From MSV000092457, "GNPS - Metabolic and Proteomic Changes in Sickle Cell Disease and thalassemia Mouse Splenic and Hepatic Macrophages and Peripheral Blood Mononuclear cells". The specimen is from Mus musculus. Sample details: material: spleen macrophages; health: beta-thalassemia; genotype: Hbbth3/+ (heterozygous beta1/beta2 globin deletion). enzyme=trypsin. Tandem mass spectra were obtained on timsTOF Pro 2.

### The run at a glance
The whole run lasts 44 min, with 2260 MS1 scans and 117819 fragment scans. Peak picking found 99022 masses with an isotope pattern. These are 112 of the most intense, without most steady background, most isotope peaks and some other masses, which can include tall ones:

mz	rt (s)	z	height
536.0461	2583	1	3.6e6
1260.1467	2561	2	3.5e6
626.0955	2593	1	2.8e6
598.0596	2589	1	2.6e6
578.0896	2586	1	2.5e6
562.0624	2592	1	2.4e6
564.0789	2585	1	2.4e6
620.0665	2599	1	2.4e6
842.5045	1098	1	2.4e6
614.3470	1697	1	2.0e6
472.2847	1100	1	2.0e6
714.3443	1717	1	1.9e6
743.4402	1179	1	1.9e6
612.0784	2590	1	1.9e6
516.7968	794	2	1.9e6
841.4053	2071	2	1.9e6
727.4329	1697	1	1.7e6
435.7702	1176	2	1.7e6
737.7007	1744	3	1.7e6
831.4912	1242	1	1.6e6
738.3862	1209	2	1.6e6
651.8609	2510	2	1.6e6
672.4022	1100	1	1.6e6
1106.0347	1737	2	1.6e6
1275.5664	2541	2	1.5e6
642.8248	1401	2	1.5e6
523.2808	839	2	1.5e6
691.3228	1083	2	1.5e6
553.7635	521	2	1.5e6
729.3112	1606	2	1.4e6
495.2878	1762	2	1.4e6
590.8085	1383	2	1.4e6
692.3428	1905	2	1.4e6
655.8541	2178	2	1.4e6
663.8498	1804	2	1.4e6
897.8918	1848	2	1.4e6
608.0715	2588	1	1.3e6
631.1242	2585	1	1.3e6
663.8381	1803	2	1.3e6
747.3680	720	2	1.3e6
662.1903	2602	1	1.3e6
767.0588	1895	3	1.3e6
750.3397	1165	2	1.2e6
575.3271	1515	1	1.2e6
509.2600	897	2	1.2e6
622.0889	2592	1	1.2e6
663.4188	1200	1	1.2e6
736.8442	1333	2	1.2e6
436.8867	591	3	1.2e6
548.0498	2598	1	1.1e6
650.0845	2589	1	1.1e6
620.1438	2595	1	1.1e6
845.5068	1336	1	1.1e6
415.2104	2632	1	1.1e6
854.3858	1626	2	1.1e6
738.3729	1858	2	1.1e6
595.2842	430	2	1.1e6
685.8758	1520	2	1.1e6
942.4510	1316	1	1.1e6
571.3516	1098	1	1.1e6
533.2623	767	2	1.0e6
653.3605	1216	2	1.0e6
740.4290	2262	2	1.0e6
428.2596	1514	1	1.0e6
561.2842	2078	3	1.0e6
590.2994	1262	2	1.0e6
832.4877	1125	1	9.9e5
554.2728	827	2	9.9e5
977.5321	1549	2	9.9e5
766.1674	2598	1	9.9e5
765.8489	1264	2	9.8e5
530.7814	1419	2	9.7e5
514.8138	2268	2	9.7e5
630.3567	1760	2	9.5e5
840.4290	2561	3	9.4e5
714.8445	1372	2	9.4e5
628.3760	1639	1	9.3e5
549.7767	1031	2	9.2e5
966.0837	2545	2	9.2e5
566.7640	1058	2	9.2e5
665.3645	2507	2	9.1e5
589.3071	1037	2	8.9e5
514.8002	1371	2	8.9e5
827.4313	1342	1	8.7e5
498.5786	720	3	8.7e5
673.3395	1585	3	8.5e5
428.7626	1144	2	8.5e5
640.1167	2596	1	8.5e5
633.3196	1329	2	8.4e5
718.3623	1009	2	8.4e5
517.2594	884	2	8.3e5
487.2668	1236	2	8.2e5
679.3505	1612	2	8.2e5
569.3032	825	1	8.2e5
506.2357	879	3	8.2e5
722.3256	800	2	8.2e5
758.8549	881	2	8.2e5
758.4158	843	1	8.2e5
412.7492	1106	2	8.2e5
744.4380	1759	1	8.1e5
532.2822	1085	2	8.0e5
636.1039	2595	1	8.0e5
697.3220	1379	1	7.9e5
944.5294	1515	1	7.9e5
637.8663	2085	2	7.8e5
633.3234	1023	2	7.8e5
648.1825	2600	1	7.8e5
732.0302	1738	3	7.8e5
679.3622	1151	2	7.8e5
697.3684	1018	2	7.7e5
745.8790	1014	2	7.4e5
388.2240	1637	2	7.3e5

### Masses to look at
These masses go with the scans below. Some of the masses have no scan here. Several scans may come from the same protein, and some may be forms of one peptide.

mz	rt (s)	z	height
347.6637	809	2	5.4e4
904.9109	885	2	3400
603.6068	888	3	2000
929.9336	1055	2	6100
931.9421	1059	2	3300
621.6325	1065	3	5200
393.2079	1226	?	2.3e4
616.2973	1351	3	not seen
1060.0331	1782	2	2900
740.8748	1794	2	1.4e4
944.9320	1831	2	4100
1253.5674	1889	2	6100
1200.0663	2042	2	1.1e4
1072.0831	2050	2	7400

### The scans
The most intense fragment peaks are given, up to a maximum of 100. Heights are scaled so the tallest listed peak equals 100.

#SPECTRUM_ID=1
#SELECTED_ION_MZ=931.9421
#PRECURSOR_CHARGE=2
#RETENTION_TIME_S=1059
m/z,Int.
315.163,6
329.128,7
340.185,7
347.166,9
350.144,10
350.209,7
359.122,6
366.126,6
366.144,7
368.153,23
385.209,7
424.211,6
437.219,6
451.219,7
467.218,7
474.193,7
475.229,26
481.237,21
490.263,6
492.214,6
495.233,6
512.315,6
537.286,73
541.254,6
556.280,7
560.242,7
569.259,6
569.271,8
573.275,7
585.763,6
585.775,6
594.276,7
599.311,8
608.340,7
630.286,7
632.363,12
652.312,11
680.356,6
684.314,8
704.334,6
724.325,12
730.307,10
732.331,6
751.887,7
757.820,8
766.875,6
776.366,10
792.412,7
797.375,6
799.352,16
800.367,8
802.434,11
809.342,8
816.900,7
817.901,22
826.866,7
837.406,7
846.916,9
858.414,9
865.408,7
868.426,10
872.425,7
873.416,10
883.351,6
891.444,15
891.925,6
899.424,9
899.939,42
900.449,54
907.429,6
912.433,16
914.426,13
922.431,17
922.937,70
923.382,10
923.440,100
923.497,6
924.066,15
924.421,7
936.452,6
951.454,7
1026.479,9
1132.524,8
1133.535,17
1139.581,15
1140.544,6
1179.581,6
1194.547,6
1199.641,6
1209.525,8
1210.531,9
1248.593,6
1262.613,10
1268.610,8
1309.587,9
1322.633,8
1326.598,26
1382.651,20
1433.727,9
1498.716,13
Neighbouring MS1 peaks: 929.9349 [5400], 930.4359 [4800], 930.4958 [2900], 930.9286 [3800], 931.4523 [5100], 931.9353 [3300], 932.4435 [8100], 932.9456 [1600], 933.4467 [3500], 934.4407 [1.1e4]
Peak assignments: y4 = 537.286 | y5 = 652.312 | y6 = 799.352 | y7 = 912.433 | y8 = 1026.479 | y9 = 1139.581 | y10 = 1268.610 | y11 = 1382.651 | y13 2+ = 816.900 | b3 = 368.153 | b4 = 481.237 | b6 = 724.325 | b7 = 837.406 | b8 = 951.454 | b11 = 1326.598 | b13 2+ = 776.366 | y14-H2O 2+ = 858.414 | b3-H2O = 350.144 | b8-H2O 2+ = 467.218 | b10-NH3 = 1194.547 | b11-NH3 = 1309.587 | p-CH4SO 2+ = 899.939 | p-H2O 2+ = 922.937 | p-NH3 2+ = 923.440
Suggested sequence: ETHLNELNIM(+15.99)DPQHR [secure]
Source protein: SAM and SH3 domain-containing protein 3 (Sash3, Q8K352)

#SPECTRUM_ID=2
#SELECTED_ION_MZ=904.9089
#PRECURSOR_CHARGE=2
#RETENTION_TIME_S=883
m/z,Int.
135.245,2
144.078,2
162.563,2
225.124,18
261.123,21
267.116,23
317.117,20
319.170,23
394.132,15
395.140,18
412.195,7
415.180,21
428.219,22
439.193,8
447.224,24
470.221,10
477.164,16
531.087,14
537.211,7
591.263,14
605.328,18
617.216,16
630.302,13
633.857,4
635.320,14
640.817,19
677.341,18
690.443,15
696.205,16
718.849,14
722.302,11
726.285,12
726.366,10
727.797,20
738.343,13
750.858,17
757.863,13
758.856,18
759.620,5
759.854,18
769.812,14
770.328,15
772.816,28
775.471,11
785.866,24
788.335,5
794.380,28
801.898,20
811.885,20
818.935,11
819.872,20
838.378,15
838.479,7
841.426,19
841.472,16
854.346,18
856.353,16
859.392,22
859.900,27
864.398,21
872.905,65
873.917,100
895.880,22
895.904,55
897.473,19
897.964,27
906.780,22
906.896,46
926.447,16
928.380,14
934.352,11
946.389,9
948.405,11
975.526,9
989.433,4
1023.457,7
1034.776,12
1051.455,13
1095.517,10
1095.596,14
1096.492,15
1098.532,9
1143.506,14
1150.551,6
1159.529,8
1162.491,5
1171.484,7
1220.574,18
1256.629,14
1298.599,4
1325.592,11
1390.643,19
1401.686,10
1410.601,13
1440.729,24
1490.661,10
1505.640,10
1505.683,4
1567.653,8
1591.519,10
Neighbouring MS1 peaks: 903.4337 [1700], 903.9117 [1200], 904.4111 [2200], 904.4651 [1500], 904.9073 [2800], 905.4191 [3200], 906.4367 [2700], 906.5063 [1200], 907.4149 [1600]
Peak assignments: y3 = 319.170 | y5 = 447.224 | y8 = 794.380 | y11 = 1159.529 | y14 2+ = 757.863 | b4 = 537.211 | b9 = 1162.491 | b13 = 1490.661 | b6-NH3 = 770.328 | b11-CH4SO = 1298.599 | a2 = 267.116 | p-H2O 2+ = 895.904
Suggested sequence: M(+15.99)FNQLHNNM(+15.99)LSGAGSR [probable]
Source protein: Stimulator of interferon genes protein (Sting1, Q3TBT3)

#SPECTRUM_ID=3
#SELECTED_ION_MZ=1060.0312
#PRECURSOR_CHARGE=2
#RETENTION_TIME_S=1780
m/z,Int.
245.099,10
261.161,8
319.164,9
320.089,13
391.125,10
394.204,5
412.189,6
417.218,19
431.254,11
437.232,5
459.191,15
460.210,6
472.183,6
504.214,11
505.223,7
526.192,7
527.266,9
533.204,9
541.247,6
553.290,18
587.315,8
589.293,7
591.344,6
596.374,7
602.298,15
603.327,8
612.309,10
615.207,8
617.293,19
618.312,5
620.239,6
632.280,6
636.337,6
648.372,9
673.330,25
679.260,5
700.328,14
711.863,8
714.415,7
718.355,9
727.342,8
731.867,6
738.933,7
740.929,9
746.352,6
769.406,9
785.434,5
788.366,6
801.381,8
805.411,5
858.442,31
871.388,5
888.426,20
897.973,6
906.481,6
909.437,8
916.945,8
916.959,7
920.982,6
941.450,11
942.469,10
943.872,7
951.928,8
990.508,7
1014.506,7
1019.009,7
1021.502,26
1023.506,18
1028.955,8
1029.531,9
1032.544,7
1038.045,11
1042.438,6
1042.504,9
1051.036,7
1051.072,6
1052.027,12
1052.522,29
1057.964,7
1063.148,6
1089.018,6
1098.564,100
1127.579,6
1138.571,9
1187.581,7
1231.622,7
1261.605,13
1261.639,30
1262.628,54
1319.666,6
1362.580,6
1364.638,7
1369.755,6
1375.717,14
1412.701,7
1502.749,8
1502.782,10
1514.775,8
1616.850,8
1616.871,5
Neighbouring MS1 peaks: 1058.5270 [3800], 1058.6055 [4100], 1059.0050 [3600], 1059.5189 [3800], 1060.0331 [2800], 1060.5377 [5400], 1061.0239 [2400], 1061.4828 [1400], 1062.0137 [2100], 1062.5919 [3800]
Peak assignments: y3 = 417.218 | y5 = 602.298 | y6 = 673.330 | y7 = 801.381 | y8 = 888.426 | y10 = 1098.564 | y11 = 1261.639 | y13 = 1502.782 | b5 = 504.214 | b6 = 617.293 | b8 = 858.442 | b9 = 1021.502 | b11 = 1231.622 | y8-NH3 = 871.388 | b7-H2O = 727.342 | p-H2O 2+ = 1051.036 | int GM(+15.99)D = 320.089 | int GM(+15.99)DA = 391.125
Suggested sequence: IGM(+15.99)DALQIYPISQANANQR [secure]
Source protein: Pre-mRNA-splicing factor ATP-dependent RNA helicase PRP16 (Dhx38, Q80X98)

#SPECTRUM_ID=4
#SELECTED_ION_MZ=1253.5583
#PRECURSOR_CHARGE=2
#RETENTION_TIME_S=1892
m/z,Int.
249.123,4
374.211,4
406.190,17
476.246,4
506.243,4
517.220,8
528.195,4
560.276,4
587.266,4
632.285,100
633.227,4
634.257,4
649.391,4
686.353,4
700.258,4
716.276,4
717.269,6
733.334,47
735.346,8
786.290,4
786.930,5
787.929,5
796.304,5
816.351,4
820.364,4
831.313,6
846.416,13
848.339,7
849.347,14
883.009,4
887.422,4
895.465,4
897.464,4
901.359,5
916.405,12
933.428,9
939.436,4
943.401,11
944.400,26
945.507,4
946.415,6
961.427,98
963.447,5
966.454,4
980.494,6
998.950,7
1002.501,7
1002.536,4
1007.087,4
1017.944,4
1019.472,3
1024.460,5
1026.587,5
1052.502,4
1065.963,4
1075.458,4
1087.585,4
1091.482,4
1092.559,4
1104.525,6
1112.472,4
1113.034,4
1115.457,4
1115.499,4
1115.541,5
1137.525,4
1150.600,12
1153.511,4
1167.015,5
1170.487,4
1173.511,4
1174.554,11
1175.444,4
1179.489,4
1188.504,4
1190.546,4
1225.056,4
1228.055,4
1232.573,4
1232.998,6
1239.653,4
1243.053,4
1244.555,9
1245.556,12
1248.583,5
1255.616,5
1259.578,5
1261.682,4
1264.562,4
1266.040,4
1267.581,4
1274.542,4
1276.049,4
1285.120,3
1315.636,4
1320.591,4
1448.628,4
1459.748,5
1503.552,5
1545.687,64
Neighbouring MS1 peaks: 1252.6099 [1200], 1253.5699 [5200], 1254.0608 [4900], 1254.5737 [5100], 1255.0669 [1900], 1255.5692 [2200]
Peak assignments: y4 = 406.190 | y6 = 632.285 | y7 = 733.334 | y8 = 846.416 | y10 = 1002.501 | y14 = 1448.628 | y15 = 1545.687 | y21 2+ = 1115.499 | b7 = 848.339 | b8 = 961.427 | y5-H2O = 517.220 | b6-NH3 = 717.269 | b7-NH3 = 831.313 | b8-NH3 = 944.400 | b10-NH3 = 1170.487 | a2 = 249.123 | a8 = 933.428 | p-H2O 2+ = 1244.555
Suggested sequence: EFNLDDNIPEDDSGVLTPEDSGK [probable]
Source protein: SAM and SH3 domain-containing protein 3 (Sash3, Q8K352)

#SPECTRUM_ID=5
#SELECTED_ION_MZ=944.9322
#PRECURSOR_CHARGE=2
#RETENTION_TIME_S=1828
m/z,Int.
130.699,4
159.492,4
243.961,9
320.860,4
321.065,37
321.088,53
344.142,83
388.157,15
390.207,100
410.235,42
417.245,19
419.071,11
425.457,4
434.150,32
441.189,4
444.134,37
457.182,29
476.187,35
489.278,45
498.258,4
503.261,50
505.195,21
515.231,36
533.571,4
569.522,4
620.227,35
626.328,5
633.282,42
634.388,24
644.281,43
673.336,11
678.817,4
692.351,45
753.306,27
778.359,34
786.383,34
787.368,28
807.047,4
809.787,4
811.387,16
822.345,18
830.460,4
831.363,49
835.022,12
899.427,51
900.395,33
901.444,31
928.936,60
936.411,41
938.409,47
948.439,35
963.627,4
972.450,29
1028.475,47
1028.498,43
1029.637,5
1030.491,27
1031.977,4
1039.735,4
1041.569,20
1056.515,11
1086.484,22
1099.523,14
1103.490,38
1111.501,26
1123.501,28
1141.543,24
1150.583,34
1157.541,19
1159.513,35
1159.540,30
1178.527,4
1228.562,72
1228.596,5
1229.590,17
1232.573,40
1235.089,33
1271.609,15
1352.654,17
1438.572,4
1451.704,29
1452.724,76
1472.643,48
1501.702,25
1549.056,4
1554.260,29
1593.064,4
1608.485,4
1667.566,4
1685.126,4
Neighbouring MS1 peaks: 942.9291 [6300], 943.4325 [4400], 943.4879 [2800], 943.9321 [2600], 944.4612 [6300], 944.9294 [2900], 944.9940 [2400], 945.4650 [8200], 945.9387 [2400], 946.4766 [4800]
Peak assignments: y3 = 390.207 | y4 = 489.278 | y5 = 626.328 | y6 = 786.383 | y8 = 1028.498 | y9 = 1157.541 | y10 = 1228.562 | y12 = 1501.702 | y13 2+ = 831.363 | b9 = 1103.490 | y13-H2O 2+ = 822.345 | p-NH3 2+ = 936.411
Suggested sequence: NLC(+57.02)C(+57.02)LAEELC(+57.02)HVQSR [secure]
Source protein: Stimulator of interferon genes protein (Sting1, Q3TBT3)

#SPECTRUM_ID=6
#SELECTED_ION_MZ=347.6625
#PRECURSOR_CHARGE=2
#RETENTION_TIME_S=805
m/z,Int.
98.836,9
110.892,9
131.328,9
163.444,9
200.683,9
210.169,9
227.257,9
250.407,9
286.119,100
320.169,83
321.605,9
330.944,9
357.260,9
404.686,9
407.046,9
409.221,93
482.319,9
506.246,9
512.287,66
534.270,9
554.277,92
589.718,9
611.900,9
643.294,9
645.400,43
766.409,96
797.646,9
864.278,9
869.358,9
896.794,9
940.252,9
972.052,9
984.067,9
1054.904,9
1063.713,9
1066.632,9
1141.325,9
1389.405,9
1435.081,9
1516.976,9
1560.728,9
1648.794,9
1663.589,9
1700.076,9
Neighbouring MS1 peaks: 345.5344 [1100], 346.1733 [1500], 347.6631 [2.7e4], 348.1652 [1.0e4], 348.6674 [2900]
Peak assignments: none
Suggested sequence: no confident match

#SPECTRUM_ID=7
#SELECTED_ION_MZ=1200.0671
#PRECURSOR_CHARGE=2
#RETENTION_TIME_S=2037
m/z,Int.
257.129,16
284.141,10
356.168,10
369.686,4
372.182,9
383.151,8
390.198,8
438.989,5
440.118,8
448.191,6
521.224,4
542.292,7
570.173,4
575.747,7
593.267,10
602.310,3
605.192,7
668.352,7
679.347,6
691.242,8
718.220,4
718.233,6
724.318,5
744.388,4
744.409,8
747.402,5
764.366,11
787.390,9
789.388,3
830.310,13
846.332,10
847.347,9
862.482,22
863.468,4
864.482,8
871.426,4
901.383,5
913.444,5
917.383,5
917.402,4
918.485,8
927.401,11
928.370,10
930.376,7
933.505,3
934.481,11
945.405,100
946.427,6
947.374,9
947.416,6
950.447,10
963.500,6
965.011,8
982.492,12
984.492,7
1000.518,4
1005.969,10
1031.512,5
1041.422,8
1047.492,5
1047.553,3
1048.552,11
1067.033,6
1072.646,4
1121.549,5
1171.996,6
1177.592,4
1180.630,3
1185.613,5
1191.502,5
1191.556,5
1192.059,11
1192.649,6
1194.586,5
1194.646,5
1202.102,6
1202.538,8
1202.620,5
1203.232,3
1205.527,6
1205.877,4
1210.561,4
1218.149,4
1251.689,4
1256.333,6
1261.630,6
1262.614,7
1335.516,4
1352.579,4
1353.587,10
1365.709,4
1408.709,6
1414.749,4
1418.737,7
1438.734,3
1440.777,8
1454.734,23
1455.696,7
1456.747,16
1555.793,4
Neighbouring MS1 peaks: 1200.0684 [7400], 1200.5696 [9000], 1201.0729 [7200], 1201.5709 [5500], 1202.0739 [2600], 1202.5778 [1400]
Peak assignments: y3 = 390.198 | y7 = 862.482 | y8 = 933.505 | y9 = 1047.553 | y11 2+ = 679.347 | y12 = 1454.734 | b6 = 718.233 | b7 = 846.332 | b8 = 945.405 | b10 = 1205.527 | b11 = 1352.579 | y3-H2O = 372.182 | y6-H2O = 747.402 | y10-NH3 = 1177.592 | b8-H2O = 927.401 | b8-NH3 = 928.370 | a8 = 917.402 | p-NH3 2+ = 1191.556 | p-NH3 2+ M+1 = 1192.059
Suggested sequence: C(+57.02)TTEEN(-17.03)KVPYFNAPVYLENK [outside chance]
Source protein: H/ACA ribonucleoprotein complex subunit 1 (Gar1, Q9CY66), if the peptide is right

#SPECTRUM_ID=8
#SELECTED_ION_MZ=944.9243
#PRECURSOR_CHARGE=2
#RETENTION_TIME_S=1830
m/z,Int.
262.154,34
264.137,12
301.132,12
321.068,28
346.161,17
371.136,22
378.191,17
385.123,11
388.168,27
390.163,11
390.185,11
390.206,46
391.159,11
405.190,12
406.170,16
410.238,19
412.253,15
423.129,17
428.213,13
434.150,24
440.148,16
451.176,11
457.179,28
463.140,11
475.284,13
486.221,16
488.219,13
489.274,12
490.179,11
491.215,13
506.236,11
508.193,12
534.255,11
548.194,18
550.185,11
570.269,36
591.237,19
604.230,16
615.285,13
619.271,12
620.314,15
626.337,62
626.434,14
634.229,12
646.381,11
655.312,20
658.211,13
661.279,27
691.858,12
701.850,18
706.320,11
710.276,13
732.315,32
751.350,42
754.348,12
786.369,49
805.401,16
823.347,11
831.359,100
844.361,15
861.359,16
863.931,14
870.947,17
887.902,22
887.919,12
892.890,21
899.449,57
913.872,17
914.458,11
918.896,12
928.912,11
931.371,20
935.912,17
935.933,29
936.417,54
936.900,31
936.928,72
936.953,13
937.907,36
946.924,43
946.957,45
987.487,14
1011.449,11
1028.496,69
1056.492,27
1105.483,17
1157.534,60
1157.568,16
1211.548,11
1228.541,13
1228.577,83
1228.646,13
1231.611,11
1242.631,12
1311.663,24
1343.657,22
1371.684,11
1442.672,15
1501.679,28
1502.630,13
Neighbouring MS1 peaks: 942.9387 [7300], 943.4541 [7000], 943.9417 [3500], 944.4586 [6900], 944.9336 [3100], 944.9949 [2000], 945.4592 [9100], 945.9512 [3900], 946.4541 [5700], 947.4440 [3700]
Same precursor as scan 5 and at about the same time. Recurring here: scan 5's y4, y5, y6, y8, y9, y10, y12 and y13 2+.
Peak assignments: y2 = 262.154 | y3 = 390.206 | y4 = 489.274 | y5 = 626.337 | y6 = 786.369 | y7 = 899.449 | y8 = 1028.496 | y9 = 1157.534 | y10 = 1228.577 | y12 = 1501.679 | y12 2+ = 751.350 | y13 2+ = 831.359 | y14 2+ = 887.902 | b3 = 388.168 | b4 = 548.194 | b5 = 661.279 | b6 = 732.315 | b7 = 861.359 | y8-NH3 = 1011.449 | y8-NH3 2+ = 506.236 | y9-H2O 2+ = 570.269 | y10-NH3 = 1211.548 | b3-NH3 = 371.136 | p-H2O 2+ = 935.912 | p-NH3 2+ = 936.417 | int C(+57.02)C(+57.02) = 321.068 | int LC(+57.02)C(+57.02) = 434.150
Suggested sequence: NLC(+57.02)C(+57.02)LAEELC(+57.02)HVQSR [secure]
Source protein: Stimulator of interferon genes protein (Sting1, Q3TBT3)

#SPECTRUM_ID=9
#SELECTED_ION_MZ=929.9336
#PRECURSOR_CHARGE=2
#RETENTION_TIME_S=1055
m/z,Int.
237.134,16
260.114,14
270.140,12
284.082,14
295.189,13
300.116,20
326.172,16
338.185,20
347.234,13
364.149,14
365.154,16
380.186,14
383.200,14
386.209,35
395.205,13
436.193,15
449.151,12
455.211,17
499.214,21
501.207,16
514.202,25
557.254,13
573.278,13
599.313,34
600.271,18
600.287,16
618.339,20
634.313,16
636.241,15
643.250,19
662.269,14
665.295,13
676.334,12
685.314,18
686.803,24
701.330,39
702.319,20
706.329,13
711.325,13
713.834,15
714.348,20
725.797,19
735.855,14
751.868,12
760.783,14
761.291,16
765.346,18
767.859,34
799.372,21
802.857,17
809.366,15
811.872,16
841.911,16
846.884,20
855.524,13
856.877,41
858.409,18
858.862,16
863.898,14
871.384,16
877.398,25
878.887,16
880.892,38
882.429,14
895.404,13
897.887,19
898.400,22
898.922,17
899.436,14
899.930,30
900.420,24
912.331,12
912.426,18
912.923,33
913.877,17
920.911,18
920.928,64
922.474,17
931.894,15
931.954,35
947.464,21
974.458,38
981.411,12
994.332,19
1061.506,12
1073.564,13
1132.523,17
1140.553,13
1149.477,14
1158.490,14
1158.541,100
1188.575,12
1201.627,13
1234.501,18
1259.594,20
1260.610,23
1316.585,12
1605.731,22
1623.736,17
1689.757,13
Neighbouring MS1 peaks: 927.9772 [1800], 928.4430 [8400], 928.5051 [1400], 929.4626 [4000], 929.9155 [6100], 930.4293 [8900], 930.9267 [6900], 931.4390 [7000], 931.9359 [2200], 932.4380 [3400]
Peak assignments: y3 = 347.234 | y5 = 599.313 | y6 = 714.348 | y7 = 877.398 | y8 = 974.458 | y9 = 1061.506 | y10 = 1158.541 | y11 = 1259.594 | y14 2+ = 811.872 | b2 = 237.134 | b3 = 338.185 | b5 = 600.271 | b6 = 701.330 | b15 2+ = 856.877 | y10-H2O = 1140.553 | y14-NH3 = 1605.731 | y14-H2O 2+ = 802.857 | y15-H2O 2+ = 871.384 | p-H2O 2+ = 920.928 | int TDF = 364.149 | int HTDF = 501.207
Suggested sequence: VHTDFTPSPYDHDSLK [secure]
Source protein: SAM and SH3 domain-containing protein 3 (Sash3, Q8K352)

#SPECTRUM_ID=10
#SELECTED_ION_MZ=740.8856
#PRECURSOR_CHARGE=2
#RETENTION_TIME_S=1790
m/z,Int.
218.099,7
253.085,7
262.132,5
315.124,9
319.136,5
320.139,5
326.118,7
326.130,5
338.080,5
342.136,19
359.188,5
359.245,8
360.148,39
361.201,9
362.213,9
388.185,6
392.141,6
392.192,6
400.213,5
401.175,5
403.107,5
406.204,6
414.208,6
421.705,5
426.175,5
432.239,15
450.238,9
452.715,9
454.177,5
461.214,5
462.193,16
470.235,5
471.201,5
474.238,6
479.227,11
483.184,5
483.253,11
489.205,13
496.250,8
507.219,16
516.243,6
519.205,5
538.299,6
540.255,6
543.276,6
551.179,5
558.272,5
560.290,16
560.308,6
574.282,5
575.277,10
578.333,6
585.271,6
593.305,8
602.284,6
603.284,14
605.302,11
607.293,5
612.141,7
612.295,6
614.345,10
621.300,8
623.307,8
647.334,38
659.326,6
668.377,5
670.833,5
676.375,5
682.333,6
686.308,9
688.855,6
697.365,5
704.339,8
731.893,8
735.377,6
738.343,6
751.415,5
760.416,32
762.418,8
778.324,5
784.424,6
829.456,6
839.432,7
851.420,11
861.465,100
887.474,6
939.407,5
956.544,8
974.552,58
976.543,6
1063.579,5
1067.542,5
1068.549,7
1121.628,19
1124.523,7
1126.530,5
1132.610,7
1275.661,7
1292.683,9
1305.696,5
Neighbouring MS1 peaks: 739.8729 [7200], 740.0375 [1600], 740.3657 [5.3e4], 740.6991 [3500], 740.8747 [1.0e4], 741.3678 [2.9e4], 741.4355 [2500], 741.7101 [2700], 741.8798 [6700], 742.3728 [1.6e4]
Peak assignments: y4 = 432.239 | y5 = 560.308 | y6 = 647.334 | y7 = 760.416 | y8 = 861.465 | y9 = 974.552 | y10 = 1121.628 | y12 = 1292.683 | y13 2+ = 697.365 | b4 = 360.148 | b5 = 507.219 | y5-NH3 = 543.276 | y9-H2O = 956.544 | y12-NH3 = 1275.661 | y13-NH3 2+ = 688.855 | b4-H2O = 342.136 | b5-H2O = 489.205 | b6-H2O = 602.284 | b6-NH3 = 603.284 | a5 = 479.227 | p-H2O 2+ = 731.893
Suggested sequence: STGNFLTLSQAVDK [secure]
Source protein: Leucine--tRNA ligase, cytoplasmic (Lars1, Q8BMJ2)

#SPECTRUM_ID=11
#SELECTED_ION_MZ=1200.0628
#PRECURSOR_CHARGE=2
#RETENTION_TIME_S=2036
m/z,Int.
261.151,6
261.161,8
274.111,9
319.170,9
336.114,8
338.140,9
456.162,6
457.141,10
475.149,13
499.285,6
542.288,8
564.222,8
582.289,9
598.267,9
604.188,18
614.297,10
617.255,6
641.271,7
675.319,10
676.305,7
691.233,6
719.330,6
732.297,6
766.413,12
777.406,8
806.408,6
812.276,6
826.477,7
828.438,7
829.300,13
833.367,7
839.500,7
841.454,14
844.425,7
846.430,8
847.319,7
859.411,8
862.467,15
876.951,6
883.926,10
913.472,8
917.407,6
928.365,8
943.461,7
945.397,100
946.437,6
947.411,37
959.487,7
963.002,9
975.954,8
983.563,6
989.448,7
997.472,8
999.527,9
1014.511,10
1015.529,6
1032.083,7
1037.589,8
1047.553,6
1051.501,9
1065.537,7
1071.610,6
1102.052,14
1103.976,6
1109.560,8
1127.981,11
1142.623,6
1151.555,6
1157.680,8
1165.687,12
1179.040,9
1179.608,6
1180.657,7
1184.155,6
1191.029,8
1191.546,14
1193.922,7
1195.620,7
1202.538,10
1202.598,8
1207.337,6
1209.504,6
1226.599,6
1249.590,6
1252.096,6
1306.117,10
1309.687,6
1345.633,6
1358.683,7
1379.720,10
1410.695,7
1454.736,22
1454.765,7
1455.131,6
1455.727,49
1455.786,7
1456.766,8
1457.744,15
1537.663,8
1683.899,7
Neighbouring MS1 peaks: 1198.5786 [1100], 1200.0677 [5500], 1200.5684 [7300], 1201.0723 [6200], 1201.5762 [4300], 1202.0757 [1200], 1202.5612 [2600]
Peak assignments: y2 = 261.151 | y7 = 862.467 | y9 = 1047.553 | y12 = 1454.736 | y13 2+ = 777.406 | y14 2+ = 841.454 | y16 2+ = 963.002 | b4 = 475.149 | b5 = 604.188 | b8 = 945.397 | b13 = 1537.663 | b4-H2O = 457.141 | b7-NH3 = 829.300 | b8-NH3 = 928.365 | a8 = 917.407 | p-NH3 2+ = 1191.546
Suggested sequence: C(+39.99)TTEENKVPYFNAPVYLENK [outside chance]
Source protein: H/ACA ribonucleoprotein complex subunit 1 (Gar1, Q9CY66), if the peptide is right

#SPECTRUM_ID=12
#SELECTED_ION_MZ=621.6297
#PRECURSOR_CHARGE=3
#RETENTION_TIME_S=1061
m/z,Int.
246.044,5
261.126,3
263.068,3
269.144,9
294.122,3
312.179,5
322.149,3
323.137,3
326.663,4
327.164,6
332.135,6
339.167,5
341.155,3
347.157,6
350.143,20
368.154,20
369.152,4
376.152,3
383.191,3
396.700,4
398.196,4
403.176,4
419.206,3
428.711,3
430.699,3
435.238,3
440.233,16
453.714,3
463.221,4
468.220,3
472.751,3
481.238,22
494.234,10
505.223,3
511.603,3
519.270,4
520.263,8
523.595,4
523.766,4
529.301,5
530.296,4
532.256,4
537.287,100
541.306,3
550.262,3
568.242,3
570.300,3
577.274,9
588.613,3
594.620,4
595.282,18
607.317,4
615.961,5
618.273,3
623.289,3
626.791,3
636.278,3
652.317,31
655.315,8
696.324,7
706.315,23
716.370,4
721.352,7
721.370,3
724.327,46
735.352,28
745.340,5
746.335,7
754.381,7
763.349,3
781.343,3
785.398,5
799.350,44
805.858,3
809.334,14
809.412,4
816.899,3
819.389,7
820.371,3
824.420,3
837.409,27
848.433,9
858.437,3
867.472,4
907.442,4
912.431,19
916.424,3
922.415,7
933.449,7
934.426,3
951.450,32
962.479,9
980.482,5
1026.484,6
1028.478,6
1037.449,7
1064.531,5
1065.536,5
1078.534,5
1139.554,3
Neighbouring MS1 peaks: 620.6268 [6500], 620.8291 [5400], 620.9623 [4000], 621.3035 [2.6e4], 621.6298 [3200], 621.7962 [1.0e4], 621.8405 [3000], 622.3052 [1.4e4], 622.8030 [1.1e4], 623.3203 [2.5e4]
Same neutral mass as scan 1, at another charge and at about the same time. The peaks in common include that scan's b7, b8, y4, y5, y6, y7, y8 and y13 2+.
Peak assignments: y2 = 312.179 | y3 = 440.233 | y4 = 537.287 | y4 2+ = 269.144 | y5 = 652.317 | y5 2+ = 326.663 | y6 = 799.350 | y7 = 912.431 | y8 = 1026.484 | y9 = 1139.554 | y13 2+ = 816.899 | b3 = 368.154 | b4 = 481.238 | b5 = 595.282 | b6 = 724.327 | b7 = 837.409 | b7 2+ = 419.206 | b8 = 951.450 | b9 = 1064.531 | y4-NH3 = 520.263 | y6-CH4SO = 735.352 | y6-H2O = 781.343 | y7-CH4SO = 848.433 | y8-CH4SO = 962.479 | y8-NH3 2+ = 505.223 | b3-H2O = 350.143 | b4-H2O = 463.221 | b5-H2O = 577.274 | b6-H2O = 706.315 | b7-H2O = 819.389 | b7-NH3 = 820.371 | b8-H2O = 933.449 | b8-NH3 = 934.426 | b9-H2O 2+ = 523.766 | a6 = 696.324 | a7 = 809.412 | p-NH3 3+ = 615.961 | int IM(+15.99) = 261.126 | int M(+15.99)D = 263.068 | int IM(+15.99)D = 376.152 | int HLNE = 494.234 | b9 M+1 = 1065.536
Suggested sequence: ETHLNELNIM(+15.99)DPQHR [secure]
Source protein: SAM and SH3 domain-containing protein 3 (Sash3, Q8K352)

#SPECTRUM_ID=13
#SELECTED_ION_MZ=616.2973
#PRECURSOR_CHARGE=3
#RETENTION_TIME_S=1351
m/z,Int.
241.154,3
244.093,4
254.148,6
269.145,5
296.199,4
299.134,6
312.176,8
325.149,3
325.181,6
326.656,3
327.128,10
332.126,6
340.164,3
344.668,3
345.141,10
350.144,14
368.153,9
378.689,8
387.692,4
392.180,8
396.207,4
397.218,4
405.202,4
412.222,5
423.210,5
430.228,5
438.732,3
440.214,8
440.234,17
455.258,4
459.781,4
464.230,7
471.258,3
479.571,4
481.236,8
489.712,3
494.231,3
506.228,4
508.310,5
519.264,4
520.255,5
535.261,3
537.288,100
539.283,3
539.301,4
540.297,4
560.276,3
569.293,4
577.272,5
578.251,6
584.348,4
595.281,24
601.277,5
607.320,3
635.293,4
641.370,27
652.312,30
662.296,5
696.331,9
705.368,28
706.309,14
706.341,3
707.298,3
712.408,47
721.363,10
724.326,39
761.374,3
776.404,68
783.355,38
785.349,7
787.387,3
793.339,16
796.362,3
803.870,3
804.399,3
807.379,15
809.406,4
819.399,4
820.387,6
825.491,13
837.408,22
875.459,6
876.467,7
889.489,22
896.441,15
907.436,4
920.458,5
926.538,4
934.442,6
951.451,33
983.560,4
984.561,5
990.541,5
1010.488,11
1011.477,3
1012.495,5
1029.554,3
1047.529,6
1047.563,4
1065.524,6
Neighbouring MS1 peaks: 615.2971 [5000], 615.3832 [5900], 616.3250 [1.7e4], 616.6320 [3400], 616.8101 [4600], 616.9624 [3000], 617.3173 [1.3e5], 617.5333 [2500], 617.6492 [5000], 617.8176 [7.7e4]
Compared with scan 12, the neutral mass is about 16.00 Da lighter. Recurring here: that scan's b7, b8, y2, y3, y4, y4 2+, y5 and y5 2+. Moved by the same mass: scan 12's y6 to 783.355, y7 to 896.441, y8 to 1010.488.
Peak assignments: y2 = 312.176 | y3 = 440.234 | y4 = 537.288 | y4 2+ = 269.145 | y5 = 652.312 | y5 2+ = 326.656 | y6 = 783.355 | y6 2+ = 392.180 | y7 = 896.441 | y8 = 1010.488 | b3 = 368.153 | b4 = 481.236 | b5 = 595.281 | b6 = 724.326 | b7 = 837.408 | b8 = 951.451 | y3-NH3 = 423.210 | y4-NH3 = 520.255 | y5-NH3 = 635.293 | y7-NH3 2+ = 440.214 | b3-H2O = 350.144 | b5-H2O = 577.272 | b5-NH3 = 578.251 | b6-H2O = 706.309 | b6-NH3 = 707.298 | b7-H2O = 819.399 | b7-NH3 = 820.387 | a3 = 340.164 | a6 = 696.331 | a7 = 809.406 | int NE = 244.093 | int HLNE = 494.231
Suggested sequence: ETHLNELNIMDPQHR [secure]
Source protein: SAM and SH3 domain-containing protein 3 (Sash3, Q8K352)

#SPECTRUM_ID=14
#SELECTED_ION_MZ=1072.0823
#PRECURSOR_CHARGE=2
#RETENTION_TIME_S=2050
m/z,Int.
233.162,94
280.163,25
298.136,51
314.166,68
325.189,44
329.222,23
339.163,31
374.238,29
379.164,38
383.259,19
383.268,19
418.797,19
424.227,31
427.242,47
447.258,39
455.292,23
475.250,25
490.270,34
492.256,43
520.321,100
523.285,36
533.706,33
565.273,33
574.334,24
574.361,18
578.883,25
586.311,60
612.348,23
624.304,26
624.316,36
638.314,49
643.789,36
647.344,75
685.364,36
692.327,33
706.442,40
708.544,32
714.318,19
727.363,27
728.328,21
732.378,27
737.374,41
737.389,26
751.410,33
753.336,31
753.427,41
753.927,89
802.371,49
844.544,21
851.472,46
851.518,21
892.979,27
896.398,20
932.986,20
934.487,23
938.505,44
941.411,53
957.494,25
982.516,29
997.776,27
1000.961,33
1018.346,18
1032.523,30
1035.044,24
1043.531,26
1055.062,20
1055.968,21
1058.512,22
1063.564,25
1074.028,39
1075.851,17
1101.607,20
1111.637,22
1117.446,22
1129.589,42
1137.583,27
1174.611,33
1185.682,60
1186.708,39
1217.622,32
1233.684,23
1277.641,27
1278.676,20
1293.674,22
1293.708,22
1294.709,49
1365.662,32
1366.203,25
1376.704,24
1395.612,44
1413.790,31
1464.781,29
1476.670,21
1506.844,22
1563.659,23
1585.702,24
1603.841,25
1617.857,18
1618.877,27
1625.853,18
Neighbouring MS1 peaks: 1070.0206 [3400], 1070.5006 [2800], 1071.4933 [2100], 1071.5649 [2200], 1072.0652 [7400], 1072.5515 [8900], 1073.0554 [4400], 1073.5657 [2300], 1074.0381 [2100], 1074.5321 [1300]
Peak assignments: y12 = 1293.708 | y12 2+ = 647.344 | y14 2+ = 753.427 | b3 = 424.227 | b4 = 523.285 | b5 = 638.314 | b6 = 737.389 | b16 2+ = 892.979 | y7-NH3 = 751.410 | y15-NH3 = 1603.841 | y16-H2O 2+ = 851.472 | b17-NH3 2+ = 932.986 | a2 = 233.162 | p-NH3 2+ = 1063.564
Suggested sequence: FIYVDVLPEEAVGPVRPSR [probable]
Source protein: SAM and SH3 domain-containing protein 3 (Sash3, Q8K352)

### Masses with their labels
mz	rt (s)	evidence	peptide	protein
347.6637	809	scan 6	unassigned	-
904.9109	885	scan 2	M(+15.99)FNQLHNNM(+15.99)LSGAGSR	Sting1
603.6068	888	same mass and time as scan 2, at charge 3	M(+15.99)FNQLHNNM(+15.99)LSGAGSR	Sting1
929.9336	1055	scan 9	VHTDFTPSPYDHDSLK	Sash3
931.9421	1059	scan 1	ETHLNELNIM(+15.99)DPQHR	Sash3
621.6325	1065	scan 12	ETHLNELNIM(+15.99)DPQHR	Sash3
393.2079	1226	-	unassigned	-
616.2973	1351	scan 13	ETHLNELNIMDPQHR	Sash3
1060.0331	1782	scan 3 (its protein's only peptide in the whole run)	IGM(+15.99)DALQIYPISQANANQR	Dhx38 (rests on one peptide)
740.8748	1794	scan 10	STGNFLTLSQAVDK	Lars1
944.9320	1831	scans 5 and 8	NLC(+57.02)C(+57.02)LAEELC(+57.02)HVQSR	Sting1
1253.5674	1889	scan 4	EFNLDDNIPEDDSGVLTPEDSGK	Sash3
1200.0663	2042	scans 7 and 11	C(+39.99)TTEENKVPYFNAPVYLENK (only a guess)	Gar1, if the peptide is right
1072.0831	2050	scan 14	FIYVDVLPEEAVGPVRPSR	Sash3

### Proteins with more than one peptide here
- Scans 1, 4, 9, 12, 13 and 14: 4 peptides of SAM and SH3 domain-containing protein 3 (Sash3, Q8K352). These scans cover residues 45-67, 180-195, 226-244 and 289-303 of its 380 residues.
- Scans 2, 5 and 8: 2 peptides of Stimulator of interferon genes protein (Sting1, Q3TBT3). These scans cover residues 62-76 and 180-195 of its 378 residues.